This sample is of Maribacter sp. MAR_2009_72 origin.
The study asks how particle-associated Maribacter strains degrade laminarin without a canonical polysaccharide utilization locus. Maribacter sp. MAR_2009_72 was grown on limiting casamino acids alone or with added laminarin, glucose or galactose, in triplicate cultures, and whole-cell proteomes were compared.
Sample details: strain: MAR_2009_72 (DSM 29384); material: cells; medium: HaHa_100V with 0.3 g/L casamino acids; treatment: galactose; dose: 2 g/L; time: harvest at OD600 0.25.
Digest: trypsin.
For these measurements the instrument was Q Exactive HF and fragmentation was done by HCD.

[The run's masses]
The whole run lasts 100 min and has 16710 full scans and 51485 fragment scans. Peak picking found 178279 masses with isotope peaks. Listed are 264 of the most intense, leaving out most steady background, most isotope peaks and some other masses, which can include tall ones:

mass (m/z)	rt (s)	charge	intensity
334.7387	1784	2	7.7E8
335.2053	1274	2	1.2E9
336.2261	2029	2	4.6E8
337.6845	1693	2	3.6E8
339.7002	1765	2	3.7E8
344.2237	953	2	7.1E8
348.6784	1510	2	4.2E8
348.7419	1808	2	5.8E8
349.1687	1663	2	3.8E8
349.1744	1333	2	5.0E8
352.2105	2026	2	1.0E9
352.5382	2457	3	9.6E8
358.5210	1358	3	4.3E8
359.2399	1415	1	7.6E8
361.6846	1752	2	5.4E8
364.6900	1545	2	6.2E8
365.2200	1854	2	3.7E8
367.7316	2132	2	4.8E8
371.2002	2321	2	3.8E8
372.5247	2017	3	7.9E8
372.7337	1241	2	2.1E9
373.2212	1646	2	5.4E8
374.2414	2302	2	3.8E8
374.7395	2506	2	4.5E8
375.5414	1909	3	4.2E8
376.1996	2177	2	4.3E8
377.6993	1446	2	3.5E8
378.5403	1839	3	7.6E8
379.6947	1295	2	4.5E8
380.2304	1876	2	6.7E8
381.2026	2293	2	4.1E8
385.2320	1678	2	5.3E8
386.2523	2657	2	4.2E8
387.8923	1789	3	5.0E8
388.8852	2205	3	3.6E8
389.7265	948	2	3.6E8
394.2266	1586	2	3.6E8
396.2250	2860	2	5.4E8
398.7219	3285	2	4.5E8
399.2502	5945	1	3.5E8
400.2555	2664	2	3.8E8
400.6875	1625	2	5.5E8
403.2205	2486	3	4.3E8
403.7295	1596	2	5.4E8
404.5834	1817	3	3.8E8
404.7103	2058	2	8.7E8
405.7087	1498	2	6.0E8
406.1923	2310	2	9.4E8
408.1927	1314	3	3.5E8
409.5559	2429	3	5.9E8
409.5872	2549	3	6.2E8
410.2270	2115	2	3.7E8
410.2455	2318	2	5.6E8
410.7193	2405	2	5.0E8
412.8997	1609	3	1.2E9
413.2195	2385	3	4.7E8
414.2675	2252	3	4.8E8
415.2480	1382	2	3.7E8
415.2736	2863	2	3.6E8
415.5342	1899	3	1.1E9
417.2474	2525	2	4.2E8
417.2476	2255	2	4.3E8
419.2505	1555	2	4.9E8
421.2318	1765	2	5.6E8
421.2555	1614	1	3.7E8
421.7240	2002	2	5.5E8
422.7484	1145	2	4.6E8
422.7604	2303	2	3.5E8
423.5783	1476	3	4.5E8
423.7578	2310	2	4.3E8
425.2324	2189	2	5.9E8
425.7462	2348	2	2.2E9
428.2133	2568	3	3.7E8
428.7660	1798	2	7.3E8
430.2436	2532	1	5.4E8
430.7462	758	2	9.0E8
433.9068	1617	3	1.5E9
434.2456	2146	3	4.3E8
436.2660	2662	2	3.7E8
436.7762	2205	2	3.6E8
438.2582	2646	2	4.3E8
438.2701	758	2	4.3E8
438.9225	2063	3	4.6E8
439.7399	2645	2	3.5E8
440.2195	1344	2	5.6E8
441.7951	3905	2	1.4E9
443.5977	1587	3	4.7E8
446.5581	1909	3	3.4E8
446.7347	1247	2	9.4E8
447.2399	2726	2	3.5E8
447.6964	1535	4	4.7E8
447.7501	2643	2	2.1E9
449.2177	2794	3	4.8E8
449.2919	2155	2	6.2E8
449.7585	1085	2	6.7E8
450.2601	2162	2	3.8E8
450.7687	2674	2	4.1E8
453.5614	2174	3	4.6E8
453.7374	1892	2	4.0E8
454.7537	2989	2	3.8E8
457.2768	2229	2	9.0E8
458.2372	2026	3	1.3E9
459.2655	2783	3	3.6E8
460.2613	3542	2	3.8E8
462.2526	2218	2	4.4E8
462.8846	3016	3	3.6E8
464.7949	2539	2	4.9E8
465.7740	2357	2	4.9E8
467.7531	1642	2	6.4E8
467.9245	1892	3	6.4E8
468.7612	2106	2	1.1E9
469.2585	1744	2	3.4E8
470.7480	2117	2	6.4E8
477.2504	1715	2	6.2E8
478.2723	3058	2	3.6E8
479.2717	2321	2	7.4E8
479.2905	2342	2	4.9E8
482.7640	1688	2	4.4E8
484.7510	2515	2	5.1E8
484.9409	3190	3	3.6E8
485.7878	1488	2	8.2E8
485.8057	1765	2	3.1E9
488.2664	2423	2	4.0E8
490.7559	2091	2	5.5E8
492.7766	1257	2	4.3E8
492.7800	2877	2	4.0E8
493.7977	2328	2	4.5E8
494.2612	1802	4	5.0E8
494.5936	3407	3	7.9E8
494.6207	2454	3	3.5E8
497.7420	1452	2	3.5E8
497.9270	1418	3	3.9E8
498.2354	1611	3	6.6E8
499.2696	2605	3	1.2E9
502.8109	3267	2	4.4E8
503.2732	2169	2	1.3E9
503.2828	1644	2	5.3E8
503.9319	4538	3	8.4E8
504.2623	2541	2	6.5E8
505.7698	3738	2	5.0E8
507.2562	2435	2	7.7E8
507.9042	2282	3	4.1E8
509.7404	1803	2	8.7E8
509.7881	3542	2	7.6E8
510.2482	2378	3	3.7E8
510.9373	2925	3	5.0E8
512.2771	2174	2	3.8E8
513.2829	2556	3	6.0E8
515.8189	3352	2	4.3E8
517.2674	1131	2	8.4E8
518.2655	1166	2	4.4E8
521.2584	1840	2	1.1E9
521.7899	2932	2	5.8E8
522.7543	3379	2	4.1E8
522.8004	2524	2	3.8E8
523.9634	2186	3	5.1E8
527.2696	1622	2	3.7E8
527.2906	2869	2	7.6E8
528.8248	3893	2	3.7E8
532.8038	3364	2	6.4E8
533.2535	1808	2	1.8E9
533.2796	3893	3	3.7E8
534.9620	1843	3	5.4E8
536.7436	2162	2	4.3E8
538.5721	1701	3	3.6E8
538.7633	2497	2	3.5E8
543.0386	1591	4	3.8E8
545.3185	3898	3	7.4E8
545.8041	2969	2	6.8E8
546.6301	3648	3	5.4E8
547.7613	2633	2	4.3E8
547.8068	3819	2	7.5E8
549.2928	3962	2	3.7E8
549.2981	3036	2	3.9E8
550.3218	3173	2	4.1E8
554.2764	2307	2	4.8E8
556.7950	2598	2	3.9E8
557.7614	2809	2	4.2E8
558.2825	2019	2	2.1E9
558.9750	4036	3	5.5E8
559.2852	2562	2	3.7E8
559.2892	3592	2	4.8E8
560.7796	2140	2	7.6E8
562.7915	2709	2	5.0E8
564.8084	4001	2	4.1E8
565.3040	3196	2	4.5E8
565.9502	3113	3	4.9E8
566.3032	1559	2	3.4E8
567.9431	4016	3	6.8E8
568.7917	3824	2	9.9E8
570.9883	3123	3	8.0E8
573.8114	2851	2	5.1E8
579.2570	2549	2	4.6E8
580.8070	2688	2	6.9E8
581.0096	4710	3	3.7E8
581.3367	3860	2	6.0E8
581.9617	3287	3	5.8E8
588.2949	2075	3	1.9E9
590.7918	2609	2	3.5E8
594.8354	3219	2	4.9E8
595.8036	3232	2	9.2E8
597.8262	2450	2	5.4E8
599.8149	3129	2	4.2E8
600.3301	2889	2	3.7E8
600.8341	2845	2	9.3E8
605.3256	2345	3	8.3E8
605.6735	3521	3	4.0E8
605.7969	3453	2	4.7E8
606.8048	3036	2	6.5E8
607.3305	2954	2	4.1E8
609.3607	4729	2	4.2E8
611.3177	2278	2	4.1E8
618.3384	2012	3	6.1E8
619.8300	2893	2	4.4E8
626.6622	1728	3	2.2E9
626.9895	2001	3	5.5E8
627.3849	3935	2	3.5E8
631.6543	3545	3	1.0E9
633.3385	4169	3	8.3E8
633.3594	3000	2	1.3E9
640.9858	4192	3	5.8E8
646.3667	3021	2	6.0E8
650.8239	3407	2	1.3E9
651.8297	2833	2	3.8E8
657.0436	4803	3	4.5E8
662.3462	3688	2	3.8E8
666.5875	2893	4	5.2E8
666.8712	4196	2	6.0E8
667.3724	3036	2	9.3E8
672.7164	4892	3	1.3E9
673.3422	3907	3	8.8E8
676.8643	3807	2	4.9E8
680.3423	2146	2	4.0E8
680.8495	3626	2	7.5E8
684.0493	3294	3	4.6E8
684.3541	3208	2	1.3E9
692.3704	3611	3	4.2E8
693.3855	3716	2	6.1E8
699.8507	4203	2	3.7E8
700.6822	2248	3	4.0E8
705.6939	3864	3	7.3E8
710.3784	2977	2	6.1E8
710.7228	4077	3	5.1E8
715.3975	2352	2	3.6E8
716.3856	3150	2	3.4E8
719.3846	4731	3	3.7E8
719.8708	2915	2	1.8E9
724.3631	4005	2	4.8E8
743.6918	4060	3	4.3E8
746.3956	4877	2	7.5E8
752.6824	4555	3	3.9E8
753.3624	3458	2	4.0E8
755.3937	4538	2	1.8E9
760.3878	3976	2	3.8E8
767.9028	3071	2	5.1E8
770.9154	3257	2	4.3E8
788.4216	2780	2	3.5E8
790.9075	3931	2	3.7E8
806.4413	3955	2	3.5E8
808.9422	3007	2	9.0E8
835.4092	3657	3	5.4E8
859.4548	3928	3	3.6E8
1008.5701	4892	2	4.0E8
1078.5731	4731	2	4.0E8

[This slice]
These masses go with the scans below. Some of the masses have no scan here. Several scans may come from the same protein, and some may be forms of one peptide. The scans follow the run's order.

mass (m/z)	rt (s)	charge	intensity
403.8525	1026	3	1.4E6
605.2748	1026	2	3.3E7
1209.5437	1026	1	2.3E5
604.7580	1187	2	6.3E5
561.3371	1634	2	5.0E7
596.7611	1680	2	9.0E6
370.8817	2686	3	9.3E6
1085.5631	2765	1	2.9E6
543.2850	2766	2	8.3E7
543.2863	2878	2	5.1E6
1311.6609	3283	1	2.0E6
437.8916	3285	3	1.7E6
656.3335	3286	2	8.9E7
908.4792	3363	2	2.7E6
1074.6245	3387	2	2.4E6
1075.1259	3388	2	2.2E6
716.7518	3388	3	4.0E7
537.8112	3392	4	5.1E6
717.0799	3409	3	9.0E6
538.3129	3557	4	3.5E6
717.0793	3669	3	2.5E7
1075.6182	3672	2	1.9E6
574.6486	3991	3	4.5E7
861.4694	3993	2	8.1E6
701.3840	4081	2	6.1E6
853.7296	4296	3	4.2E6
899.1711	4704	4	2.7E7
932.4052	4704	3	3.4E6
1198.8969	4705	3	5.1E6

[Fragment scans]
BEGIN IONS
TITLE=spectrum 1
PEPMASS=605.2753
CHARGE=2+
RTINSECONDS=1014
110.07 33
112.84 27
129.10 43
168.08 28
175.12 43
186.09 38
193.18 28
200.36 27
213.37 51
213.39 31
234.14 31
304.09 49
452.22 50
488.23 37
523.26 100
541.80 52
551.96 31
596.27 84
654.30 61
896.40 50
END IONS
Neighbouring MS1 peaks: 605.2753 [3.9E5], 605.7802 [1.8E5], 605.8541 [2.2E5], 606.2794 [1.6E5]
Peptide matches: {"QGQNQMAYNR": "near certain, 99%"}
Source protein: Prokaryotic molybdopterin-containing oxidoreductase family, iron-sulfur binding subunit (SAMN05192545_2802, A0ABY0USE0, Maribacter dokdonensis)
Fragment ions:
* 523.26 = y(4)
* 596.27 = precursor-H2O++
* 654.30 = y(5)
* 452.22 = y(3)
* 896.40 = y(7)
* 175.12 = y(1)
* 186.09 = b(2)
* 168.08 = b(2)-H2O

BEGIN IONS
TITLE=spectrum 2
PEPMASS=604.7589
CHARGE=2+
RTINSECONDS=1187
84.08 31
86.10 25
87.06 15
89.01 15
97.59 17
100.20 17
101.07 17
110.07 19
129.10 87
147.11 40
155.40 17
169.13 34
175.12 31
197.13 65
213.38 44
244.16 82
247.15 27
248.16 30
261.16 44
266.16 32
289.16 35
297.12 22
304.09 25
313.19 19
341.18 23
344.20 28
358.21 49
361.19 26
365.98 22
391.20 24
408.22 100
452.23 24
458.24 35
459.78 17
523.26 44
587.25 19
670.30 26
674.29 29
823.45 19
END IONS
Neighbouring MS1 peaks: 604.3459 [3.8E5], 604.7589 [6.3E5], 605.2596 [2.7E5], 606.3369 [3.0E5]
Relative to scan 1, this peptide measures about 1.03 Da lighter. Shared peaks include scan 1's y(1), y(3) and y(4).
Peptide matches: {"[Gln->pyro-Glu]-QGQNQM[Oxidation]AYNR": "very likely, 90%"}
Source protein: Prokaryotic molybdopterin-containing oxidoreductase family, iron-sulfur binding subunit (SAMN05192545_2802, A0ABY0USE0, Maribacter dokdonensis)
Fragment ions:
* 523.26 = y(4)
* 289.16 = y(2)
* 175.12 = y(1)
* 670.30 = y(5)
* 452.23 = y(3)
* 297.12 = b(3)
* 101.07 = immonium Q
* 87.06 = immonium N

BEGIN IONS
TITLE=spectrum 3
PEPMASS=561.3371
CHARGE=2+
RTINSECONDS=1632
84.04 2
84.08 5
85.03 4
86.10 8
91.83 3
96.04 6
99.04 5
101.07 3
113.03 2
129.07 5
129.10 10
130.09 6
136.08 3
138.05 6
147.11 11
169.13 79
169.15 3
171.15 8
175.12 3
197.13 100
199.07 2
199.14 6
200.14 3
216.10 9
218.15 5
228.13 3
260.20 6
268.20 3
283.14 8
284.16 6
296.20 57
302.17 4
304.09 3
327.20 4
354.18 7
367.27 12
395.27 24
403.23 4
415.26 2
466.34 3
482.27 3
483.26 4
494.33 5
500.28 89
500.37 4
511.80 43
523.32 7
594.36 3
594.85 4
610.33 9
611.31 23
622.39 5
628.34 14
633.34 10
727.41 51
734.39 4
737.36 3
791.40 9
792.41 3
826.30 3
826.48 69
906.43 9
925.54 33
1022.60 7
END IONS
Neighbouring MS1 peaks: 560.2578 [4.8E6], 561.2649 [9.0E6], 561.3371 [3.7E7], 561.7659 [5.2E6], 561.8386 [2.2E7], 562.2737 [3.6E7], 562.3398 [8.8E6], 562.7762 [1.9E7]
Peptide matches: {"VPVVVQPGQAK": "near certain, 99%"}
Source protein: Prokaryotic molybdopterin-containing oxidoreductase family, iron-sulfur binding subunit (SAMN05192545_2802, A0ABY0USE0, Maribacter dokdonensis)
Fragment ions:
* 197.13 = b(2)
* 500.28 = y(5)
* 169.13 = a(2)
* 826.48 = y(8)
* 296.20 = b(3)
* 727.41 = y(7)
* 511.80 = y(10)++
* 925.54 = y(9)
* 395.27 = b(4)
* 611.31 = y(6)-NH3
* 628.34 = y(6)
* 367.27 = a(4)
* 147.11 = y(1)
* 129.10 = y(1)-H2O
* 283.14 = int(QPG)
* 171.15 = int(VV-CO)
* 354.18 = int(PGQA)
* 523.32 = int(PVVVQ)
* 1022.60 = y(10)
* 199.14 = int(VV)
* 130.09 = y(1)-NH3
* 218.15 = y(2)
* 622.39 = b(6)
* 84.08 = immonium K-NH3
* 494.33 = b(5)
* 327.20 = int(VVQ)
* 403.23 = y(4)
* 200.14 = y(2)-H2O
* 268.20 = a(3)
* 101.07 = immonium Q
* 466.34 = a(5)
* 228.13 = int(VQ)
* 84.04 = immonium Q-NH3

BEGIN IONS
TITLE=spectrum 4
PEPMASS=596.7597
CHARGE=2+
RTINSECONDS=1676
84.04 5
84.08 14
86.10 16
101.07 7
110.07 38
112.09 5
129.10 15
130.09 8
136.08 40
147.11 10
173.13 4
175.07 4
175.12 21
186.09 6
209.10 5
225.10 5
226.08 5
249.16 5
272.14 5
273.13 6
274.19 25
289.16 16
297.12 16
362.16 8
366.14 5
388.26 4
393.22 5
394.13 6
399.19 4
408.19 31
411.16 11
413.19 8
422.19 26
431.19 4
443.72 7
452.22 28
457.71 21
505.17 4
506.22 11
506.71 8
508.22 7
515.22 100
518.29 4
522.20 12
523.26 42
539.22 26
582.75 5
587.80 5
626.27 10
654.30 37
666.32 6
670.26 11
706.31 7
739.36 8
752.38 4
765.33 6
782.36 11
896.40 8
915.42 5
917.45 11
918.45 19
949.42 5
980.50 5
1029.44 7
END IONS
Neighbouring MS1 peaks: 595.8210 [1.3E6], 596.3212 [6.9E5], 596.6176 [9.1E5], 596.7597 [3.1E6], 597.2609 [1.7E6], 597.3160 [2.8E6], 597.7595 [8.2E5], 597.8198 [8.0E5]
Relative to scan 2, the neutral mass is about 16.00 Da lighter. The peaks in common include scan 2's b(3), y(1), y(2), y(3) and y(4). Shifted by that mass: that scan's y(5) to 654.30.
Peptide matches: {"[Gln->pyro-Glu]-QGQNQMAYNR": "near certain, 99%"}
Source protein: Prokaryotic molybdopterin-containing oxidoreductase family, iron-sulfur binding subunit (SAMN05192545_2802, A0ABY0USE0, Maribacter dokdonensis)
Fragment ions:
* 523.26 = y(4)
* 136.08 = immonium Y
* 654.30 = y(5)
* 452.22 = y(3)
* 539.22 = b(5)
* 175.12 = y(1)
* 297.12 = b(3)
* 289.16 = y(2)
* 670.26 = b(6)
* 411.16 = b(4)
* 782.36 = y(6)
* 896.40 = y(7)
* 101.07 = immonium Q
* 765.33 = y(6)-NH3
* 394.13 = b(4)-NH3
* 112.09 = immonium R-NH3
* 272.14 = y(2)-NH3
* 84.04 = a(1)

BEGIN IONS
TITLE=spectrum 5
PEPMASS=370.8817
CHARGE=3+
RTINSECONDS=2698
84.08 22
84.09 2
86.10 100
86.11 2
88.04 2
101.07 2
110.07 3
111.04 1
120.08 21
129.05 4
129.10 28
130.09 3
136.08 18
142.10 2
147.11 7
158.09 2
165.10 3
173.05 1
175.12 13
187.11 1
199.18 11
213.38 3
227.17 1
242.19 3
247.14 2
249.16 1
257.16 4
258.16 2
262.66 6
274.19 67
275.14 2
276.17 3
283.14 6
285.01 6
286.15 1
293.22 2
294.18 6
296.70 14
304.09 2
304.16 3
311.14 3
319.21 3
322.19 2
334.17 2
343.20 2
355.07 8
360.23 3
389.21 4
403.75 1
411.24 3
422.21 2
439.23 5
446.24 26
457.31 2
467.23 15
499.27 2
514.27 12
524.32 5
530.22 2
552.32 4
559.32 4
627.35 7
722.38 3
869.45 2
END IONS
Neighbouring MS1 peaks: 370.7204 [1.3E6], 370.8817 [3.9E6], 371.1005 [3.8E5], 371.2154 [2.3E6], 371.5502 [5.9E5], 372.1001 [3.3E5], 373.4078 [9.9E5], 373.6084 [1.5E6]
Peptide matches: {"LKFAAYLER": "very likely, 95%"}
Source protein: Glycogen phosphorylase, muscle form (PYGM, P00489, Oryctolagus cuniculus), a common contaminant
Fragment ions:
* 86.10 = immonium L/I
* 84.08 = immonium K-NH3
* 120.08 = immonium F
* 136.08 = immonium Y
* 175.12 = y(1)
* 257.16 = b(5)-H2O++
* 242.19 = b(2)
* 722.38 = y(6)
* 304.16 = y(2)
* 158.09 = y(1)-NH3
* 869.45 = y(7)
* 499.27 = y(8)++

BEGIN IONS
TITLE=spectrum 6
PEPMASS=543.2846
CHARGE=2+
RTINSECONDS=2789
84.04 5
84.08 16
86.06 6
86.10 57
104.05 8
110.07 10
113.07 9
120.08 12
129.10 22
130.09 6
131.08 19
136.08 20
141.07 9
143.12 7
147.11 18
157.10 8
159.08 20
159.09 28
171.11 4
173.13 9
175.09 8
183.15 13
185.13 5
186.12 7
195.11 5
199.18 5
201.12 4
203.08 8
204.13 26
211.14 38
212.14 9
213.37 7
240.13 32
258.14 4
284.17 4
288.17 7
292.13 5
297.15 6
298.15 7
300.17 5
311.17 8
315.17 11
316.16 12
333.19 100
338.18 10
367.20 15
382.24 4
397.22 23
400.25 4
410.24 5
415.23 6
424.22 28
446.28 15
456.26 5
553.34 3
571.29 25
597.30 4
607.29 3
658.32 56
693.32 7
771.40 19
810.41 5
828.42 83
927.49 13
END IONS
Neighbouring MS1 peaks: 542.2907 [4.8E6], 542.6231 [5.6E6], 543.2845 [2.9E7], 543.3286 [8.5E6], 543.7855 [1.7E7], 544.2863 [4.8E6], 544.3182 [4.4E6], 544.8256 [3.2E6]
Peptide matches: {"GTVGLSFGYGK": "near certain, 99%"}
Source protein: Prokaryotic molybdopterin-containing oxidoreductase family, iron-sulfur binding subunit (SAMN05192545_2802, A0ABY0USE0, Maribacter dokdonensis)
Fragment ions:
* 828.42 = y(8)
* 86.10 = immonium L/I
* 658.32 = y(6)
* 240.13 = b(3)-H2O
* 424.22 = y(4)
* 204.13 = y(2)
* 571.29 = y(5)
* 129.10 = y(1)-H2O
* 136.08 = immonium Y
* 159.08 = b(2)
* 131.08 = a(2)
* 771.40 = y(7)
* 147.11 = y(1)
* 84.08 = immonium K-NH3
* 367.20 = y(3)
* 927.49 = y(9)
* 120.08 = immonium F
* 141.07 = b(2)-H2O
* 173.13 = int(TV-CO)
* 157.10 = int(VG)
* 186.12 = y(2)-H2O
* 143.12 = int(GL-CO)
* 130.09 = y(1)-NH3
* 297.15 = b(4)-H2O
* 410.24 = b(5)-H2O
* 292.13 = int(SFG)
* 810.41 = y(8)-H2O
* 258.14 = b(3)
* 171.11 = int(GL)
* 201.12 = int(TV)

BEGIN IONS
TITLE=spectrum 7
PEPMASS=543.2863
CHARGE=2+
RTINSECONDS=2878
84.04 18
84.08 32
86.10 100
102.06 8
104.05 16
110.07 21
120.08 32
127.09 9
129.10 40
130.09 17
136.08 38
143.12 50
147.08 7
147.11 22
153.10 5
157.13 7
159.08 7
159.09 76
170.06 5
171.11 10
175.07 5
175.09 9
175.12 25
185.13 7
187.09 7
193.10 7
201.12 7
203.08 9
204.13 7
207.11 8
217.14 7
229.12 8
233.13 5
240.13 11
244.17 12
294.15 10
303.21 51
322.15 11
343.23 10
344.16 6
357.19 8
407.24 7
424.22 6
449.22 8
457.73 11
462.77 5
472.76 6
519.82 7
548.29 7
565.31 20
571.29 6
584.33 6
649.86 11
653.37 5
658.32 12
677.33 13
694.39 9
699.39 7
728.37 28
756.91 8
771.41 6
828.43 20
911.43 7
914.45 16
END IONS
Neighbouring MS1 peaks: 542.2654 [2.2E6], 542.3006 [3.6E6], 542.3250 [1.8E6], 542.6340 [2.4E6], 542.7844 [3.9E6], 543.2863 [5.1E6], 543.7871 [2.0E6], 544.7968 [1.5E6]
The same precursor as scan 6. Shared peaks include scan 6's b(2), y(1), y(2), y(4), y(5), y(6), y(7) and y(8).
Peptide matches: {"GTVGLSFGYGK": "near certain, 99%"}
Source protein: Prokaryotic molybdopterin-containing oxidoreductase family, iron-sulfur binding subunit (SAMN05192545_2802, A0ABY0USE0, Maribacter dokdonensis)
Fragment ions:
* 86.10 = immonium L/I
* 129.10 = y(1)-H2O
* 136.08 = immonium Y
* 120.08 = immonium F
* 84.08 = immonium K-NH3
* 147.11 = y(1)
* 828.43 = y(8)
* 130.09 = y(1)-NH3
* 658.32 = y(6)
* 240.13 = b(3)-H2O
* 159.08 = b(2)
* 204.13 = y(2)
* 571.29 = y(5)
* 424.22 = y(4)
* 771.41 = y(7)

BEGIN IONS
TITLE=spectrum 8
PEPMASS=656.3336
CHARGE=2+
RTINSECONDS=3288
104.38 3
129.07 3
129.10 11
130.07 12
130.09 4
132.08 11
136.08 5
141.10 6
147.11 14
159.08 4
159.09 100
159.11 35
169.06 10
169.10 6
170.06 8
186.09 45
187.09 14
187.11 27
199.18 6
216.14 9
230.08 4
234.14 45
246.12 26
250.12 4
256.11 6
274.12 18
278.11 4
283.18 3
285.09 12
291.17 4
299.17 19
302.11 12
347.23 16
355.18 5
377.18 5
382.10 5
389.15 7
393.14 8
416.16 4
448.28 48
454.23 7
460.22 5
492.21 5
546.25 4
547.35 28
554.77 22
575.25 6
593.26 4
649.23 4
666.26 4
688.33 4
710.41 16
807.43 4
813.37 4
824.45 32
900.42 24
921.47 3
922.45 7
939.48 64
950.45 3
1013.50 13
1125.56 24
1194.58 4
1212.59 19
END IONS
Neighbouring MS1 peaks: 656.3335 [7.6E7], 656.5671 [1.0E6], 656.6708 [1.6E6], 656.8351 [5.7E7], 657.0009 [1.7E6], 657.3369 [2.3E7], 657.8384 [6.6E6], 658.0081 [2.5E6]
Peptide matches: {"VSWDNYVTISK": "near certain, 99%"}
Source protein: Prokaryotic molybdopterin-containing oxidoreductase family, iron-sulfur binding subunit (SAMN05192545_2802, A0ABY0USE0, Maribacter dokdonensis)
Fragment ions:
* 159.09 = immonium W
* 939.48 = y(8)
* 448.28 = y(4)
* 234.14 = y(2)
* 159.11 = a(2)
* 824.45 = y(7)
* 547.35 = y(5)
* 187.11 = b(2)
* 246.12 = int(SW-CO)
* 1125.56 = y(9)
* 554.77 = y(9)-NH3++
* 1212.59 = y(10)
* 274.12 = int(SW)
* 710.41 = y(6)
* 347.23 = y(3)
* 147.11 = y(1)
* 302.11 = int(WD)
* 129.10 = y(1)-H2O
* 216.14 = y(2)-H2O
* 393.14 = int(DNY)
* 389.15 = int(SWD)
* 922.45 = y(8)-NH3
* 256.11 = int(SW-H2O)
* 169.10 = b(2)-H2O
* 377.18 = int(NYV)
* 355.18 = b(3)-H2O
* 136.08 = immonium Y
* 492.21 = int(DNYV)
* 1194.58 = y(10)-H2O
* 130.09 = y(1)-NH3
* 278.11 = int(NY)
* 416.16 = int(WDN)
* 230.08 = int(DN)
* 250.12 = int(NY-CO)
* 921.47 = y(8)-H2O

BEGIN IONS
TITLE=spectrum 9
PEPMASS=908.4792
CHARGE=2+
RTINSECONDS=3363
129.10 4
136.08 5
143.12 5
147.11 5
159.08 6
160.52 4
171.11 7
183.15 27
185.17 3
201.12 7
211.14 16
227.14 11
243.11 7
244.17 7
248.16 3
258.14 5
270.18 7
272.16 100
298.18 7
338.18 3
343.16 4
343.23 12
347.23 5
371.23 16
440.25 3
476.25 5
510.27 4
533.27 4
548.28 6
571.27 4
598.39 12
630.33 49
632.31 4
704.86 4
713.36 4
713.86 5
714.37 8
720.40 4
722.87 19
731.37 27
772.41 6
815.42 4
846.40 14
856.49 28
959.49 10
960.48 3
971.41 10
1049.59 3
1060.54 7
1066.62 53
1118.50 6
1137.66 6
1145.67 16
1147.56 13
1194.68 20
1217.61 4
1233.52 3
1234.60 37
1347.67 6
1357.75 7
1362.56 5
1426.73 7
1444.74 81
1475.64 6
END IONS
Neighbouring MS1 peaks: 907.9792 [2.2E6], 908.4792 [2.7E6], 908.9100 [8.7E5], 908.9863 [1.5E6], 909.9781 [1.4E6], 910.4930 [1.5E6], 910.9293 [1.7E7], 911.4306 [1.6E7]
Peptide matches: {"TGIVPISSTLDTPGPMTK isolated at M+1": "near certain, 99%"}
Fragment ions:
* 272.16 = b(3)
* 1444.74 = y(14)
* 630.33 = y(6)
* 1234.60 = y(12)
* 731.37 = y(7)
* 183.15 = int(PI-CO)
* 722.87 = y(14)++
* 371.23 = b(4)
* 211.14 = int(PI)
* 846.40 = y(8)
* 1147.56 = y(11)
* 343.23 = a(4)
* 959.49 = y(9)
* 714.37 = y(14)-H2O++ iso1
* 171.11 = int(GI)
* 298.18 = int(PIS)
* 244.17 = a(3)
* 201.12 = int(IS)
* 1426.73 = y(14)-H2O
* 270.18 = int(GIV)
* 1060.54 = y(10)
* 1347.67 = y(13)
* 772.41 = y(15)++
* 159.08 = b(2)
* 147.11 = y(1)
* 713.86 = y(14)-H2O++
* 476.25 = y(4)
* 143.12 = int(GI-CO)
* 713.36 = y(7)-H2O
* 129.10 = y(1)-H2O
* 533.27 = y(5)
* 248.16 = y(2)

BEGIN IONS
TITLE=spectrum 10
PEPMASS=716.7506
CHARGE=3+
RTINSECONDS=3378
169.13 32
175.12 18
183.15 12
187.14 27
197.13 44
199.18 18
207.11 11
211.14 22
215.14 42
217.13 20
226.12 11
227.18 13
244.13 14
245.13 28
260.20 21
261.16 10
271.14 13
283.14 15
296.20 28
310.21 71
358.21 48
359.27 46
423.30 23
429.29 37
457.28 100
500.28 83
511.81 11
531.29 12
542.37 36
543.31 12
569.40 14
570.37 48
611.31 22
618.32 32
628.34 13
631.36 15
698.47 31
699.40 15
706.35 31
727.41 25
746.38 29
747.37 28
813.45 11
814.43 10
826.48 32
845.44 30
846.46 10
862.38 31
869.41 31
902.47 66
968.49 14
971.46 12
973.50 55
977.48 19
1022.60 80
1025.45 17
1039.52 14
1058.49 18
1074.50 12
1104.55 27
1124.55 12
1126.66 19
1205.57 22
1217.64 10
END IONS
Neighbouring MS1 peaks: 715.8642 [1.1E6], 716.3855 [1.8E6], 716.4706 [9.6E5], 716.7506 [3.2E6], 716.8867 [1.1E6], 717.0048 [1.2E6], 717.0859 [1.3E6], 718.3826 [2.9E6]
Against scan 3, this peptide measures about 1026.57 Da heavier. Shared peaks include that scan's y(5), y(6), y(7), y(8), y(10) and y(10)++.
Peptide matches: {"LTVNGVSLDKVPVVVQPGQAK": "very likely, 90%"}
Source protein: Prokaryotic molybdopterin-containing oxidoreductase family, iron-sulfur binding subunit (SAMN05192545_2802, A0ABY0USE0, Maribacter dokdonensis)
Fragment ions:
* 500.28 = y(5)
* 1022.60 = y(10)
* 197.13 = b(2)-H2O
* 215.14 = b(2)
* 826.48 = y(8)
* 296.20 = b(3)-H2O
* 187.14 = a(2)
* 727.41 = y(7)
* 611.31 = y(6)-NH3
* 1126.66 = b(11)
* 283.14 = int(QPG)
* 244.13 = int(GVS)
* 271.14 = int(VNG)
* 628.34 = y(6)
* 226.12 = int(GVS-H2O)
* 511.81 = y(10)++

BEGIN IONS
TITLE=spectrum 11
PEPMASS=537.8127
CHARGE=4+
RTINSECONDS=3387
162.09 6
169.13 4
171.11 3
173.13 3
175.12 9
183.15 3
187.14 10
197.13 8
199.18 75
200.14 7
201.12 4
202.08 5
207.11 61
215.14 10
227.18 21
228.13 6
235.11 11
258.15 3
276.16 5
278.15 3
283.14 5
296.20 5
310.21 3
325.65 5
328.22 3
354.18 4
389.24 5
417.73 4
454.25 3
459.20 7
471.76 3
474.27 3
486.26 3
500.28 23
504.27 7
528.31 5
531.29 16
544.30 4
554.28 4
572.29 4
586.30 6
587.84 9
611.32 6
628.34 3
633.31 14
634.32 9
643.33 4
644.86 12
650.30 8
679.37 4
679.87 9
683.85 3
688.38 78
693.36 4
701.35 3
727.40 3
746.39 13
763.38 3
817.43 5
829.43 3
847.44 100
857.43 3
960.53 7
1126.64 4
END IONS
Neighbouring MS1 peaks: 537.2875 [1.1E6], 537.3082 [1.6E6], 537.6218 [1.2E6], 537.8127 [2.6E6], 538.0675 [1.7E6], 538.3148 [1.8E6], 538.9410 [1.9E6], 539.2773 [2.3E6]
Same neutral mass as scan 10, at another charge and at about the same time. Shared peaks include that scan's b(2), b(11), y(5), y(6) and y(7).
Peptide matches: {"LTVNGVSLDKVPVVVQPGQAK": "very likely, 90%"}
Source protein: Prokaryotic molybdopterin-containing oxidoreductase family, iron-sulfur binding subunit (SAMN05192545_2802, A0ABY0USE0, Maribacter dokdonensis)
Fragment ions:
* 500.28 = y(5)
* 187.14 = a(2)
* 215.14 = b(2)
* 197.13 = b(2)-H2O
* 200.14 = y(2)-H2O
* 611.32 = y(6)-NH3
* 296.20 = b(3)-H2O
* 201.12 = y(2)-NH3
* 1126.64 = b(11)
* 628.34 = y(6)
* 727.40 = y(7)
Probably mixed in: LITLEDIEK, charge 2, m/z 537.31; its peaks: b(2) 227.18, y(2) 276.16, b(3) 328.22, y(3) 389.24, y(4) 504.27, y(5) 633.31, y(6) 746.39, y(7) 847.44, y(8) 960.53

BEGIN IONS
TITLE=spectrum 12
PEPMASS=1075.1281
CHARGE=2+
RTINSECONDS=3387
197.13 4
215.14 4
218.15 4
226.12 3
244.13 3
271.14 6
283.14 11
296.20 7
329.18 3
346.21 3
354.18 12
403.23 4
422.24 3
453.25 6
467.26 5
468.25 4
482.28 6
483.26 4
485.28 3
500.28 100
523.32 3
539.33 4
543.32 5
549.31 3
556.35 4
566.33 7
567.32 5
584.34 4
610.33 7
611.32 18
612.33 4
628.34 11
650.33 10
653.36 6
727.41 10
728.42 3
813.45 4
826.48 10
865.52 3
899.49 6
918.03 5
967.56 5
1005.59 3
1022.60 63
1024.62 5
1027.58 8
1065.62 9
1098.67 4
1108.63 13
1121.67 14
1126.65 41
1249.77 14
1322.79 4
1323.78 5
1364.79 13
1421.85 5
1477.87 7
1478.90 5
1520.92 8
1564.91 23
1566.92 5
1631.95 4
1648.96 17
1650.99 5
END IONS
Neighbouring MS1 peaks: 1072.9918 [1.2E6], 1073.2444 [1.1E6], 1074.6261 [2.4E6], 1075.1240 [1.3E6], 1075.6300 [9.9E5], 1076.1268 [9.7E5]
Peptide matches: {"LTVNGVSLDKVPVVVQPGQAK isolated at M+1": "near certain, 99%"}
Source protein: Prokaryotic molybdopterin-containing oxidoreductase family, iron-sulfur binding subunit (SAMN05192545_2802, A0ABY0USE0, Maribacter dokdonensis)
Fragment ions:
* 500.28 = y(5)
* 1022.60 = y(10)
* 1126.65 = b(11)
* 1564.91 = y(15)
* 611.32 = y(6)-NH3
* 1648.96 = b(16)
* 1249.77 = y(12)
* 1121.67 = y(11)
* 1364.79 = y(13)
* 1108.63 = b(11)-H2O
* 354.18 = int(PGQA)
* 283.14 = int(QPG)
* 628.34 = y(6)
* 727.41 = y(7)
* 826.48 = y(8)
* 1065.62 = precursor-H2O++
* 1520.92 = b(15)
* 1027.58 = b(10)
* 566.33 = b(6)-H2O
* 1477.87 = y(14)
* 296.20 = b(3)-H2O
* 653.36 = b(7)-H2O
* 271.14 = int(VNG)
* 899.49 = b(9)
* 467.26 = b(5)-H2O
* 918.03 = y(18)++
* 1421.85 = b(14)
* 967.56 = y(19)++
* 567.32 = b(6)-NH3
* 1322.79 = b(13)
* 1631.95 = b(16)-NH3
* 403.23 = y(4)
* 218.15 = y(2)
* 556.35 = a(6)
* 215.14 = b(2)
* 584.34 = b(6)
* 483.26 = y(5)-NH3
* 468.25 = b(5)-NH3
* 197.13 = b(2)-H2O
* 485.28 = b(5)
* 226.12 = int(QP)
* 523.32 = int(PVVVQ)
* 329.18 = y(3)-NH3
* 346.21 = y(3)
* 244.13 = int(DK)
* 1005.59 = y(10)-NH3

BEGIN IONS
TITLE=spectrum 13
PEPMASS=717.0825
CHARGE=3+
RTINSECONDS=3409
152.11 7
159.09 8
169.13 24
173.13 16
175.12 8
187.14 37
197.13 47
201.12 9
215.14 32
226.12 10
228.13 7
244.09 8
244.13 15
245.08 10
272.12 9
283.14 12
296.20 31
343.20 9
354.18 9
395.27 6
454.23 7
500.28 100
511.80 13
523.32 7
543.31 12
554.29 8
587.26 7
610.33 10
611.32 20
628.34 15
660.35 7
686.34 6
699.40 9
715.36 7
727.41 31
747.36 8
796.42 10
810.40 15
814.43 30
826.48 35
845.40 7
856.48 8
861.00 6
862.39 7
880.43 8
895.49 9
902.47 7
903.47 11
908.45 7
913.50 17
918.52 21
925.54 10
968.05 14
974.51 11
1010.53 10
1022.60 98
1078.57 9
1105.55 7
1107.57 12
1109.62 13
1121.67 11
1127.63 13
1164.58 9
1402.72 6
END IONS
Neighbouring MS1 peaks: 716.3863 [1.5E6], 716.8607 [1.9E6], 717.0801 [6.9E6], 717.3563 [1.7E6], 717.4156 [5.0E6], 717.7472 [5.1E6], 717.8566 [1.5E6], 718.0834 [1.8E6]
Against scan 10, the neutral mass is about 1.00 Da heavier. The peaks in common include that scan's b(2), y(5), y(6), y(7), y(8), y(10) and y(10)++. Shifted by that mass: scan 10's b(11) to 1127.63.
Peptide matches: {"LTVN[Deamidated]GVSLDKVPVVVQPGQAK": "near certain, 98%"}
Source protein: Prokaryotic molybdopterin-containing oxidoreductase family, iron-sulfur binding subunit (SAMN05192545_2802, A0ABY0USE0, Maribacter dokdonensis)
Fragment ions:
* 500.28 = y(5)
* 1022.60 = y(10)
* 197.13 = b(2)-H2O
* 187.14 = a(2)
* 826.48 = y(8)
* 215.14 = b(2)
* 296.20 = b(3)-H2O
* 727.41 = y(7)
* 918.52 = y(18)++
* 611.32 = y(6)-NH3
* 628.34 = y(6)
* 244.13 = int(DK)
* 968.05 = y(19)++
* 1127.63 = b(11)
* 1109.62 = b(11)-H2O
* 511.80 = y(10)++
* 283.14 = int(QPG)
* 1121.67 = y(11)
* 925.54 = y(9)
* 226.12 = int(QP)
* 354.18 = int(PGQA)
* 272.12 = int(VN[Deamidated]G)
* 201.12 = y(2)-NH3
* 343.20 = int(DKV)
* 228.13 = int(VQ)
* 523.32 = int(PVVVQ)
* 395.27 = int(VPVV)
* 861.00 = y(17)++

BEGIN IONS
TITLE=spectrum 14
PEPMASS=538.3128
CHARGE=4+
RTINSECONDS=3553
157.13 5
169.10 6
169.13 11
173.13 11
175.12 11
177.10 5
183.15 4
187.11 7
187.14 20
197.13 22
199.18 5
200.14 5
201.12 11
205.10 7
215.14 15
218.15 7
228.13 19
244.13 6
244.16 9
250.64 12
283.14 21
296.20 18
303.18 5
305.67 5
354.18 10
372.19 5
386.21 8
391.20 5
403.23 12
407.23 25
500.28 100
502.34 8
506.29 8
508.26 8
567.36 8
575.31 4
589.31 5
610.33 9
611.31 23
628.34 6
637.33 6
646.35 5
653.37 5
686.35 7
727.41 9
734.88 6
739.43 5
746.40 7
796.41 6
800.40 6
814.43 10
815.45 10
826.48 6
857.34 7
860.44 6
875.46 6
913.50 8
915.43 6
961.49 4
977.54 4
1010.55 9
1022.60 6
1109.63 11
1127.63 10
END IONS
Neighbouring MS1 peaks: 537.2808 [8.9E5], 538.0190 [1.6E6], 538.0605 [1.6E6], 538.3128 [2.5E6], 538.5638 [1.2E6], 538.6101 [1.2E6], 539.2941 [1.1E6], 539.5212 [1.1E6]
Peptide matches: {"LTVN[Deamidated]GVSLDKVPVVVQPGQAK isolated at M+1": "very likely, 90%"}
Source protein: Prokaryotic molybdopterin-containing oxidoreductase family, iron-sulfur binding subunit (SAMN05192545_2802, A0ABY0USE0, Maribacter dokdonensis)
Fragment ions:
* 500.28 = y(5)
* 611.31 = y(6)-NH3
* 197.13 = b(2)-H2O
* 283.14 = int(QPG)
* 187.14 = a(2)
* 228.13 = int(VQ)
* 296.20 = b(3)-H2O
* 215.14 = b(2)
* 403.23 = y(4)
* 250.64 = y(5)++
* 201.12 = y(2)-NH3
* 1109.63 = b(11)-H2O
* 1127.63 = b(11)
* 354.18 = int(PGQA)
* 1010.55 = b(10)-H2O
* 727.41 = y(7)
* 218.15 = y(2)
* 187.11 = int(VS)
* 169.10 = int(VS-H2O)
* 244.13 = int(DK)
* 826.48 = y(8)
* 628.34 = y(6)
* 1022.60 = y(10)
* 653.37 = b(13)-H2O++
* 739.43 = y(14)++
* 200.14 = y(2)-H2O

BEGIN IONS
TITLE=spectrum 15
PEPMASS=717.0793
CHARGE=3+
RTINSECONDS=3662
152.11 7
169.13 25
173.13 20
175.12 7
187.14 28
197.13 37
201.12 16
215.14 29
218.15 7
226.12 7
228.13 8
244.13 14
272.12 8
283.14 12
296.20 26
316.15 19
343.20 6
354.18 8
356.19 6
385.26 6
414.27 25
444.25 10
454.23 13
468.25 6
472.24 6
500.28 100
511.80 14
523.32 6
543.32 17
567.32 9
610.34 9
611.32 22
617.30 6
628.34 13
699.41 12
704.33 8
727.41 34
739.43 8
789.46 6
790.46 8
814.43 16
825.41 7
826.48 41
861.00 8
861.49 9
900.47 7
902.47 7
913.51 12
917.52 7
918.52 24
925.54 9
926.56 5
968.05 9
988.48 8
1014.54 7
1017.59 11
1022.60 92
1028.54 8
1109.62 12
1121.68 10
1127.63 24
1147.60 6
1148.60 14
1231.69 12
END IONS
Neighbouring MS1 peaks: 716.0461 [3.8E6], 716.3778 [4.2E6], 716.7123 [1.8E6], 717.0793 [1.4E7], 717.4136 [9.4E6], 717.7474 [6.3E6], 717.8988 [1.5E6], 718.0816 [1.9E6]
Same precursor as scan 13, but 4 min later. Shared peaks include that scan's y(8), y(9), y(10), y(10)++, y(11), y(17)++, y(18)++ and y(19)++.
Peptide matches: {"LTVN[Deamidated]GVSLDKVPVVVQPGQAK": "very likely, 90%"}
Source protein: Prokaryotic molybdopterin-containing oxidoreductase family, iron-sulfur binding subunit (SAMN05192545_2802, A0ABY0USE0, Maribacter dokdonensis)
Fragment ions:
* 500.28 = y(5)
* 1022.60 = y(10)
* 826.48 = y(8)
* 197.13 = b(2)-H2O
* 727.41 = y(7)
* 215.14 = b(2)
* 187.14 = a(2)
* 296.20 = b(3)-H2O
* 1127.63 = b(11)
* 918.52 = y(18)++
* 611.32 = y(6)-NH3
* 316.15 = int(TVN[Deamidated])
* 201.12 = y(2)-NH3
* 244.13 = int(DK)
* 511.80 = y(10)++
* 628.34 = y(6)
* 283.14 = int(QPG)
* 1109.62 = b(11)-H2O
* 444.25 = int(SLDK)
* 1121.68 = y(11)
* 925.54 = y(9)
* 968.05 = y(19)++
* 567.32 = b(6)-H2O
* 228.13 = int(VQ)
* 272.12 = int(VN[Deamidated]G)
* 861.00 = y(17)++
* 739.43 = y(14)++
* 354.18 = int(PGQA)
* 226.12 = int(QP)
* 900.47 = b(9)
* 218.15 = y(2)
* 468.25 = b(5)-H2O
* 523.32 = int(PVVVQ)
* 343.20 = int(DKV)

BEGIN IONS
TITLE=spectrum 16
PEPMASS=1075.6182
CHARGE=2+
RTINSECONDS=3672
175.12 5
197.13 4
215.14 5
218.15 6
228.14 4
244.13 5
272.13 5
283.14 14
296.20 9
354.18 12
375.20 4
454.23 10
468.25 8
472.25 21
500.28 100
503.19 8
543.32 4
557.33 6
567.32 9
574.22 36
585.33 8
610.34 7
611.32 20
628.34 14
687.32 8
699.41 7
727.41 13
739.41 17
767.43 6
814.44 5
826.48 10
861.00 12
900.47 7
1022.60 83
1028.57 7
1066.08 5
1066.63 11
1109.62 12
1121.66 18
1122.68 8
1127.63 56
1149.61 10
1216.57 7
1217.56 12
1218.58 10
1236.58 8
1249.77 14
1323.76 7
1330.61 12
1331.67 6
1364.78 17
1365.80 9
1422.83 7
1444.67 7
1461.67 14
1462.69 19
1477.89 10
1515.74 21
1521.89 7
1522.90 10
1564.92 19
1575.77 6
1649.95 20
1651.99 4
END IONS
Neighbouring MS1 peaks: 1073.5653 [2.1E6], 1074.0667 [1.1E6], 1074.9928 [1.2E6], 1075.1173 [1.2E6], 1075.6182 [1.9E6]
Peptide matches: {"LTVN[Deamidated]GVSLDKVPVVVQPGQAK isolated at M+1": "very likely, 90%"}
Source protein: Prokaryotic molybdopterin-containing oxidoreductase family, iron-sulfur binding subunit (SAMN05192545_2802, A0ABY0USE0, Maribacter dokdonensis)
Fragment ions:
* 500.28 = y(5)
* 1022.60 = y(10)
* 1127.63 = b(11)
* 1649.95 = b(16)
* 611.32 = y(6)-NH3
* 1564.92 = y(15)
* 1121.66 = y(11)
* 1364.78 = y(13)
* 1249.77 = y(12)
* 283.14 = int(QPG)
* 628.34 = y(6)
* 727.41 = y(7)
* 354.18 = int(PGQA)
* 1109.62 = b(11)-H2O
* 861.00 = y(17)++
* 826.48 = y(8)
* 1477.89 = y(14)
* 1522.90 = b(15) iso1
* 296.20 = b(3)-H2O
* 567.32 = b(6)-H2O
* 468.25 = b(5)-H2O
* 585.33 = b(6)
* 900.47 = b(9)
* 1422.83 = b(14)
* 1323.76 = b(13)
* 1521.89 = b(15)
* 1028.57 = b(10)
* 557.33 = a(6)
* 767.43 = b(8)-H2O
* 218.15 = y(2)
* 272.13 = int(VN[Deamidated]G)
* 244.13 = int(DK)
* 215.14 = b(2)
* 228.14 = int(VQ)
* 197.13 = b(2)-H2O

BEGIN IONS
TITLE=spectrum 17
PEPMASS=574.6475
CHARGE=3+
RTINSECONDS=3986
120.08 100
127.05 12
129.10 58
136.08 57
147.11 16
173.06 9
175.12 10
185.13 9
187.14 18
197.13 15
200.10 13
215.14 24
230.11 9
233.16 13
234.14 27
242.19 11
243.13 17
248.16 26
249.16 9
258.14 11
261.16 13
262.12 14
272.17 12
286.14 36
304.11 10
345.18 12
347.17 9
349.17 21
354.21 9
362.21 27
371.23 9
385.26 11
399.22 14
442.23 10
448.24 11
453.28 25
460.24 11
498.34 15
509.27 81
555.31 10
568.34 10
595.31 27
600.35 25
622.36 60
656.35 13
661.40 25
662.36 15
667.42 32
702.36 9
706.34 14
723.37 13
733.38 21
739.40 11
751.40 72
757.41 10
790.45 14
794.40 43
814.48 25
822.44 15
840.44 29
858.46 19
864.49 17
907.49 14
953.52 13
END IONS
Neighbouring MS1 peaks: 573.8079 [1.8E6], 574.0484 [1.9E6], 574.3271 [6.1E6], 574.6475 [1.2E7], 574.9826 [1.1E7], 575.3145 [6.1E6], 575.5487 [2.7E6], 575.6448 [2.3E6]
Peptide matches: {"GDIIKETTLEIFNTK": "near certain, 99%"}
Source protein: Prokaryotic molybdopterin-containing oxidoreductase family, iron-sulfur binding subunit (SAMN05192545_2802, A0ABY0USE0, Maribacter dokdonensis)
Fragment ions:
* 120.08 = immonium F
* 509.27 = y(4)
* 751.40 = y(6)
* 622.36 = y(5)
* 129.10 = y(1)-H2O
* 286.14 = b(3)
* 840.44 = b(8)-H2O
* 362.21 = y(3)
* 248.16 = y(2)
* 733.38 = y(6)-H2O
* 858.46 = b(8)
* 864.49 = y(7)
* 243.13 = int(LE)
* 147.11 = y(1)
* 662.36 = y(11)++
* 399.22 = b(4)
* 262.12 = int(FN)
* 233.16 = int(IF-CO)
* 656.35 = b(6)
* 261.16 = int(IF)
* 345.18 = y(3)-NH3
* 242.19 = int(IK)
* 460.24 = int(KETT)
* 258.14 = a(3)
* 739.40 = b(7)-H2O
* 757.41 = b(7)
* 173.06 = b(2)
* 371.23 = a(4)
Probably mixed in: TIKGPAVFLAQFVDSK, charge 3, m/z 574.33; its peaks: b(2) 215.14, y(2) 234.14, y(3) 349.17, y(4) 448.24, y(5) 595.31, b(7) 667.42, y(6) 723.37, y(7) 794.40, b(8) 814.48, y(8) 907.49

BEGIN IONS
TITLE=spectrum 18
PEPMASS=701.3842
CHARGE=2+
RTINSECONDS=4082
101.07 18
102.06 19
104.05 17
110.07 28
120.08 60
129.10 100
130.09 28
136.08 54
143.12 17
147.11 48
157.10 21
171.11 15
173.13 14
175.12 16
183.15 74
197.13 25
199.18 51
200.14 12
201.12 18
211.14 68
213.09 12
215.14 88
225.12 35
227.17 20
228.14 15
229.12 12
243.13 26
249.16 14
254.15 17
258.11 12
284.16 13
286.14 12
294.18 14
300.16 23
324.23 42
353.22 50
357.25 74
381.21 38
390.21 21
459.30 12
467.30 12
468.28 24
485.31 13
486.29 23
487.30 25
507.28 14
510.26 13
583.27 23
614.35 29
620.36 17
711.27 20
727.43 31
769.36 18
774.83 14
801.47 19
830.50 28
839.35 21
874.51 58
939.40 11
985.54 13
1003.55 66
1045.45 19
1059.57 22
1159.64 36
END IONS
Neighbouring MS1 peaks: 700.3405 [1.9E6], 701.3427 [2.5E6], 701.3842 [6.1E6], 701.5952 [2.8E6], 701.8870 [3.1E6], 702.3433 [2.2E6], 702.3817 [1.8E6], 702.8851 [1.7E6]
Peptide matches: {"ELGVEFLEQPLK": "near certain, 99%"}
Source protein: Dipeptide epimerase (CJ263_16845, A0A223V920, Maribacter cobaltidurans)
Fragment ions:
* 129.10 = y(1)-H2O
* 215.14 = a(2)
* 357.25 = y(3)
* 1003.55 = y(8)
* 120.08 = immonium F
* 874.51 = y(7)
* 147.11 = y(1)
* 381.21 = b(4)-H2O
* 1159.64 = y(10)
* 225.12 = b(2)-H2O
* 727.43 = y(6)
* 614.35 = y(5)
* 130.09 = y(1)-NH3
* 243.13 = b(2)
* 468.28 = y(4)-NH3
* 300.16 = b(3)
* 102.06 = a(1)
* 101.07 = immonium Q
* 510.26 = b(5)-H2O
* 985.54 = y(8)-H2O
* 485.31 = y(4)
* 467.30 = y(4)-H2O
* 286.14 = int(GVE)

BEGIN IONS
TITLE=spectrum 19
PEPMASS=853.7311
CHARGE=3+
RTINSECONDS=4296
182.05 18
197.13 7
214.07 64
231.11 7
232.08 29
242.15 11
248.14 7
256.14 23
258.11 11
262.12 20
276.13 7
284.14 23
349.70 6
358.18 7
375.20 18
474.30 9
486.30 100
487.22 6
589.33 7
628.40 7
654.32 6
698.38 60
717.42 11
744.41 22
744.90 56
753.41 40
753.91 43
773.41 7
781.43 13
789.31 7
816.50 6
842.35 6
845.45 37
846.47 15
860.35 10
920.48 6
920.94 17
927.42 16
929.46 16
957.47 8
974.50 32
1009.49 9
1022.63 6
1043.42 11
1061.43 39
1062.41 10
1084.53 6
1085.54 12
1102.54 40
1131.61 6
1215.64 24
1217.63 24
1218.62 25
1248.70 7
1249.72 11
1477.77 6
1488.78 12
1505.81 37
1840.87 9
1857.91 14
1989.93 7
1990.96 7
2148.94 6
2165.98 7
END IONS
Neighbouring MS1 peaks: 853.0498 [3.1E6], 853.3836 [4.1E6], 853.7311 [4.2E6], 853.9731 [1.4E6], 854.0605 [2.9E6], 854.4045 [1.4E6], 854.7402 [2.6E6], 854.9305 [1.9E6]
Peptide matches: {"VGM[Oxidation]GDGQQASNPWLQEFPDPITR": "very likely, 90%"}
Source protein: Prokaryotic molybdopterin-containing oxidoreductase family, iron-sulfur binding subunit (SAMN05192545_2802, A0ABY0USE0, Maribacter dokdonensis)
Fragment ions:
* 486.30 = y(4)
* 698.38 = y(6)
* 1102.54 = y(9)
* 1061.43 = b(11)
* 845.45 = y(7)
* 974.50 = y(8)
* 1215.64 = y(10)
* 1085.54 = y(9)-NH3
* 1043.42 = b(11)-H2O
* 860.35 = b(9)
* 957.47 = y(8)-NH3
* 276.13 = a(3)
* 789.31 = b(8)
* 1084.53 = y(9)-H2O
* 349.70 = y(6)++
* 654.32 = int(PWLQE)
* 842.35 = b(9)-H2O

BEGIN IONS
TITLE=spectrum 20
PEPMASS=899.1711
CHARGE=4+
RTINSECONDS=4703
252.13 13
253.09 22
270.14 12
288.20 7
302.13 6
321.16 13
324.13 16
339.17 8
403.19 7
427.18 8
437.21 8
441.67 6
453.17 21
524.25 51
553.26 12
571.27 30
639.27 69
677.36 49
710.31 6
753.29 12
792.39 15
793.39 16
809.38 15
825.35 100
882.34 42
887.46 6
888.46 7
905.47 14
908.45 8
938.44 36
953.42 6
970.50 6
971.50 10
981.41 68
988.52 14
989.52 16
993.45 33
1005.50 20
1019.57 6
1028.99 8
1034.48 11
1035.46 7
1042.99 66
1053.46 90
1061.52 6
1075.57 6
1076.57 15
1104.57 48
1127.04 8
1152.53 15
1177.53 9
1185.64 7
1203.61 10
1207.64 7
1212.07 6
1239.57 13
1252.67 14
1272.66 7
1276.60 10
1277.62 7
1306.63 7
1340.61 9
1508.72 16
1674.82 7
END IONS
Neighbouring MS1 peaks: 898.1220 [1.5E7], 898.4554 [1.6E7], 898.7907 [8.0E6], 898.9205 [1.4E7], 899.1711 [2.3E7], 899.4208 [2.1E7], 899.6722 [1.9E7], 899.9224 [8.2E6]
Peptide matches: {"DHAEWNEVPVVSLDHQEVPATSVDLWDSFDR isolated at M+1": "near certain, 99%"}
Source protein: Prokaryotic molybdopterin-containing oxidoreductase family, iron-sulfur binding subunit (SAMN05192545_2802, A0ABY0USE0, Maribacter dokdonensis)
Fragment ions:
* 825.35 = y(6)
* 1053.46 = y(8)
* 639.27 = y(5)
* 981.41 = b(8)
* 1042.99 = b(18)++
* 524.25 = y(4)
* 882.34 = b(7)
* 938.44 = y(7)
* 993.45 = b(17)++
* 571.27 = int(PATSVD)
* 253.09 = b(2)
* 453.17 = b(4)
* 324.13 = b(3)
* 1152.53 = y(9)
* 252.13 = int(PAT-H2O)
* 1239.57 = y(10)
* 270.14 = int(PAT)
* 753.29 = b(6)
* 1034.48 = b(18)-NH3++
* 1276.60 = b(11)
* 1340.61 = y(11)
* 1177.53 = b(10)
* 437.21 = y(3)
* 1127.04 = b(20)++
* 1306.63 = y(23)++
* 1212.07 = b(22)-H2O++
* 302.13 = int(SVD)
* 953.42 = a(8)
* 441.67 = b(7)++

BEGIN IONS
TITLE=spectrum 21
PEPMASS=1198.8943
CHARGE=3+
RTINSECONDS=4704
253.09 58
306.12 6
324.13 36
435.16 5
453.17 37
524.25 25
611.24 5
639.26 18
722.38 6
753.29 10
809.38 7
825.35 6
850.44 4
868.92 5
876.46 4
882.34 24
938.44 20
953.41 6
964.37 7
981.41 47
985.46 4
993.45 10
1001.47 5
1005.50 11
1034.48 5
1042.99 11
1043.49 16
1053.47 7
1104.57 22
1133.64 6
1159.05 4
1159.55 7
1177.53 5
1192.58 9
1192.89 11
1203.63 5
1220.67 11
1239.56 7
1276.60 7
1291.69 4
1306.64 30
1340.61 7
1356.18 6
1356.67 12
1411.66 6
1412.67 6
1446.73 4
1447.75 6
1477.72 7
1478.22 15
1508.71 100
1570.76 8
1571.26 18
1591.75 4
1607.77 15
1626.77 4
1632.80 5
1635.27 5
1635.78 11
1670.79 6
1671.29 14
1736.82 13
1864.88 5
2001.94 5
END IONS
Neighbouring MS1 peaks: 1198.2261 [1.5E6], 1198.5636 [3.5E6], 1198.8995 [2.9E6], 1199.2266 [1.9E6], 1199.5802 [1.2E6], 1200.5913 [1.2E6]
Peptide matches: {"DHAEWNEVPVVSLDHQEVPATSVDLWDSFDR isolated at M+2": "near certain, 99%"}
Source protein: Prokaryotic molybdopterin-containing oxidoreductase family, iron-sulfur binding subunit (SAMN05192545_2802, A0ABY0USE0, Maribacter dokdonensis)
Fragment ions:
* 1508.71 = y(13)
* 253.09 = b(2)
* 981.41 = b(8)
* 453.17 = b(4)
* 324.13 = b(3)
* 1306.64 = y(23)++
* 524.25 = y(4)
* 882.34 = b(7)
* 938.44 = y(7)
* 639.26 = b(5)
* 1571.26 = y(27)++ iso1
* 1043.49 = b(18)++ iso1
* 1478.22 = b(26)++ iso1
* 1607.77 = y(14)
* 1671.29 = y(29)++ iso1
* 1736.82 = y(15)
* 1356.67 = y(24)++ iso1
* 1635.78 = y(28)++ iso1
* 1042.99 = b(18)++
* 993.45 = b(17)++
* 753.29 = b(6)
* 1570.76 = y(27)++
* 1477.72 = b(26)++
* 1159.55 = y(20)++ iso1
* 964.37 = b(8)-NH3
* 1239.56 = y(10)
* 1053.47 = y(8)
* 1340.61 = y(11)
* 1276.60 = b(11)
* 953.41 = a(8)
* 1670.79 = y(29)++
* 306.12 = b(3)-H2O
* 1356.18 = y(24)++
* 825.35 = y(6)
* 1412.67 = y(12) iso1
* 1411.66 = y(12)
* 1864.88 = y(16)
* 435.16 = b(4)-H2O
* 2001.94 = y(17)
* 1177.53 = b(10)
* 1001.47 = y(17)++
* 868.92 = y(15)++
* 1034.48 = b(18)-NH3++
* 1635.27 = y(28)++
* 1591.75 = b(14)
* 1159.05 = y(20)++
* 1626.77 = y(28)-NH3++

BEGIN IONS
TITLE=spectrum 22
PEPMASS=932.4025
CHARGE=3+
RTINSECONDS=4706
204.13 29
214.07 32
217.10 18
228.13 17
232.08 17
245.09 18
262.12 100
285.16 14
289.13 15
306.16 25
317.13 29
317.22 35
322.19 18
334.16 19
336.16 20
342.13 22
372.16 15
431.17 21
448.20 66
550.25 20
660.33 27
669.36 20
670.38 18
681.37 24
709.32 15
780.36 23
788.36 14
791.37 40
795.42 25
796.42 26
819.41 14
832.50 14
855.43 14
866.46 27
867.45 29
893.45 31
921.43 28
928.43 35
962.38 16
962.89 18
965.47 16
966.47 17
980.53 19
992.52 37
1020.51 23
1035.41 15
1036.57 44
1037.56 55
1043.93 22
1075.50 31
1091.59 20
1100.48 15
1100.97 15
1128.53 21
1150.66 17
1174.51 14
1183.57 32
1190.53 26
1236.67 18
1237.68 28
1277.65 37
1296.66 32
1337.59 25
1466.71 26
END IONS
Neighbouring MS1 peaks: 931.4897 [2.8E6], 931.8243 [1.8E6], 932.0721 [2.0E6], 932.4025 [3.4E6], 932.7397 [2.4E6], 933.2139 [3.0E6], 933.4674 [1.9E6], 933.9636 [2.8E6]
Peptide matches: {"FNWFLYNN[Deamidated]NDEFDFHMNNDLGK": "toss-up, 45%", "FNWFLYN[Deamidated]NNDEFDFHMNNDLGK": "long shot, 25%", "FNWFLYNNN[Deamidated]DEFDFHMNNDLGK": "long shot, 25%"}
Positional isomers that this scan does not fully resolve.
Source protein: Prokaryotic molybdopterin-containing oxidoreductase family, iron-sulfur binding subunit (SAMN05192545_2802, A0ABY0USE0, Maribacter dokdonensis)
Fragment ions, taking the likeliest candidate:
* 262.12 = b(2)
* 448.20 = b(3)
* 791.37 = y(7)
* 928.43 = y(8)
* 317.22 = y(3)
* 1075.50 = y(9)
* 204.13 = y(2)
* 660.33 = y(6)
* 1190.53 = y(10)
* 1337.59 = y(11)
* 431.17 = b(3)-NH3
* 962.89 = y(16)++
* 245.09 = b(2)-NH3
* 1035.41 = y(17)-H2O++
* 1100.97 = y(18)++
* 1100.48 = b(8)
* 1174.51 = y(19)++

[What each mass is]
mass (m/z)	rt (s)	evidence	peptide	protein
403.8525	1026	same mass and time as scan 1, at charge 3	QGQNQMAYNR	Prokaryotic molybdopterin-containing oxidoreductase family, iron-sulfur binding subunit (A0ABY0USE0)
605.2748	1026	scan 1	QGQNQMAYNR	Prokaryotic molybdopterin-containing oxidoreductase family, iron-sulfur binding subunit (A0ABY0USE0)
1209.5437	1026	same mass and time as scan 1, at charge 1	QGQNQMAYNR	Prokaryotic molybdopterin-containing oxidoreductase family, iron-sulfur binding subunit (A0ABY0USE0)
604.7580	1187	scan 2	[Gln->pyro-Glu]-QGQNQM[Oxidation]AYNR	Prokaryotic molybdopterin-containing oxidoreductase family, iron-sulfur binding subunit (A0ABY0USE0)
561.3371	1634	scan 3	VPVVVQPGQAK	Prokaryotic molybdopterin-containing oxidoreductase family, iron-sulfur binding subunit (A0ABY0USE0)
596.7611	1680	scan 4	[Gln->pyro-Glu]-QGQNQMAYNR	Prokaryotic molybdopterin-containing oxidoreductase family, iron-sulfur binding subunit (A0ABY0USE0)
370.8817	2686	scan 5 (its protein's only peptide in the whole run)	LKFAAYLER	PYGM of Oryctolagus cuniculus, a contaminant (rests on one peptide)
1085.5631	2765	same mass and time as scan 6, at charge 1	GTVGLSFGYGK	Prokaryotic molybdopterin-containing oxidoreductase family, iron-sulfur binding subunit (A0ABY0USE0)
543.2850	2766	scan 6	GTVGLSFGYGK	Prokaryotic molybdopterin-containing oxidoreductase family, iron-sulfur binding subunit (A0ABY0USE0)
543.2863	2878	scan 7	GTVGLSFGYGK	Prokaryotic molybdopterin-containing oxidoreductase family, iron-sulfur binding subunit (A0ABY0USE0)
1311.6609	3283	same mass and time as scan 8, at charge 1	VSWDNYVTISK	Prokaryotic molybdopterin-containing oxidoreductase family, iron-sulfur binding subunit (A0ABY0USE0)
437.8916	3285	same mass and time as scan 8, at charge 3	VSWDNYVTISK	Prokaryotic molybdopterin-containing oxidoreductase family, iron-sulfur binding subunit (A0ABY0USE0)
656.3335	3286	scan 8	VSWDNYVTISK	Prokaryotic molybdopterin-containing oxidoreductase family, iron-sulfur binding subunit (A0ABY0USE0)
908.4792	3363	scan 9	TGIVPISSTLDTPGPMTK isolated at M+1	-
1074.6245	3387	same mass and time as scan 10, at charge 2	LTVNGVSLDKVPVVVQPGQAK	Prokaryotic molybdopterin-containing oxidoreductase family, iron-sulfur binding subunit (A0ABY0USE0)
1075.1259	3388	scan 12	LTVNGVSLDKVPVVVQPGQAK isolated at M+1	Prokaryotic molybdopterin-containing oxidoreductase family, iron-sulfur binding subunit (A0ABY0USE0)
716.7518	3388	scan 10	LTVNGVSLDKVPVVVQPGQAK	Prokaryotic molybdopterin-containing oxidoreductase family, iron-sulfur binding subunit (A0ABY0USE0)
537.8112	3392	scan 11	LTVNGVSLDKVPVVVQPGQAK	Prokaryotic molybdopterin-containing oxidoreductase family, iron-sulfur binding subunit (A0ABY0USE0)
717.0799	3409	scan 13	LTVN[Deamidated]GVSLDKVPVVVQPGQAK	Prokaryotic molybdopterin-containing oxidoreductase family, iron-sulfur binding subunit (A0ABY0USE0)
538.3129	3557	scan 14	LTVN[Deamidated]GVSLDKVPVVVQPGQAK isolated at M+1	Prokaryotic molybdopterin-containing oxidoreductase family, iron-sulfur binding subunit (A0ABY0USE0)
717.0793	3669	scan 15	LTVN[Deamidated]GVSLDKVPVVVQPGQAK	Prokaryotic molybdopterin-containing oxidoreductase family, iron-sulfur binding subunit (A0ABY0USE0)
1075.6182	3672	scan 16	LTVN[Deamidated]GVSLDKVPVVVQPGQAK isolated at M+1	Prokaryotic molybdopterin-containing oxidoreductase family, iron-sulfur binding subunit (A0ABY0USE0)
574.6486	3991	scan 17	GDIIKETTLEIFNTK	Prokaryotic molybdopterin-containing oxidoreductase family, iron-sulfur binding subunit (A0ABY0USE0)
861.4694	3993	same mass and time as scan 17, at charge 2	GDIIKETTLEIFNTK	Prokaryotic molybdopterin-containing oxidoreductase family, iron-sulfur binding subunit (A0ABY0USE0)
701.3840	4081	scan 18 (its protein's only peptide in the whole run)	ELGVEFLEQPLK	Dipeptide epimerase (A0A223V920) (rests on one peptide)
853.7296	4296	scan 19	VGM[Oxidation]GDGQQASNPWLQEFPDPITR	Prokaryotic molybdopterin-containing oxidoreductase family, iron-sulfur binding subunit (A0ABY0USE0)
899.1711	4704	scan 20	DHAEWNEVPVVSLDHQEVPATSVDLWDSFDR isolated at M+1	Prokaryotic molybdopterin-containing oxidoreductase family, iron-sulfur binding subunit (A0ABY0USE0)
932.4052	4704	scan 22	FNWFLYNN[Deamidated]NDEFDFHMNNDLGK (site uncertain)	Prokaryotic molybdopterin-containing oxidoreductase family, iron-sulfur binding subunit (A0ABY0USE0)
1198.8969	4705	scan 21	DHAEWNEVPVVSLDHQEVPATSVDLWDSFDR isolated at M+2	Prokaryotic molybdopterin-containing oxidoreductase family, iron-sulfur binding subunit (A0ABY0USE0)

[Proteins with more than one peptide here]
- Scans 1, 2, 3, 4, 6, 7, 8, 10, 11, 12, 13, 14, 15, 16, 17, 19, 20, 21 and 22: 9 peptides of Prokaryotic molybdopterin-containing oxidoreductase family, iron-sulfur binding subunit (SAMN05192545_2802, A0ABY0USE0, Maribacter dokdonensis). These scans cover residues 579-612, 637-668, 719-764, 888-897 and 915-936 of its 1039 residues.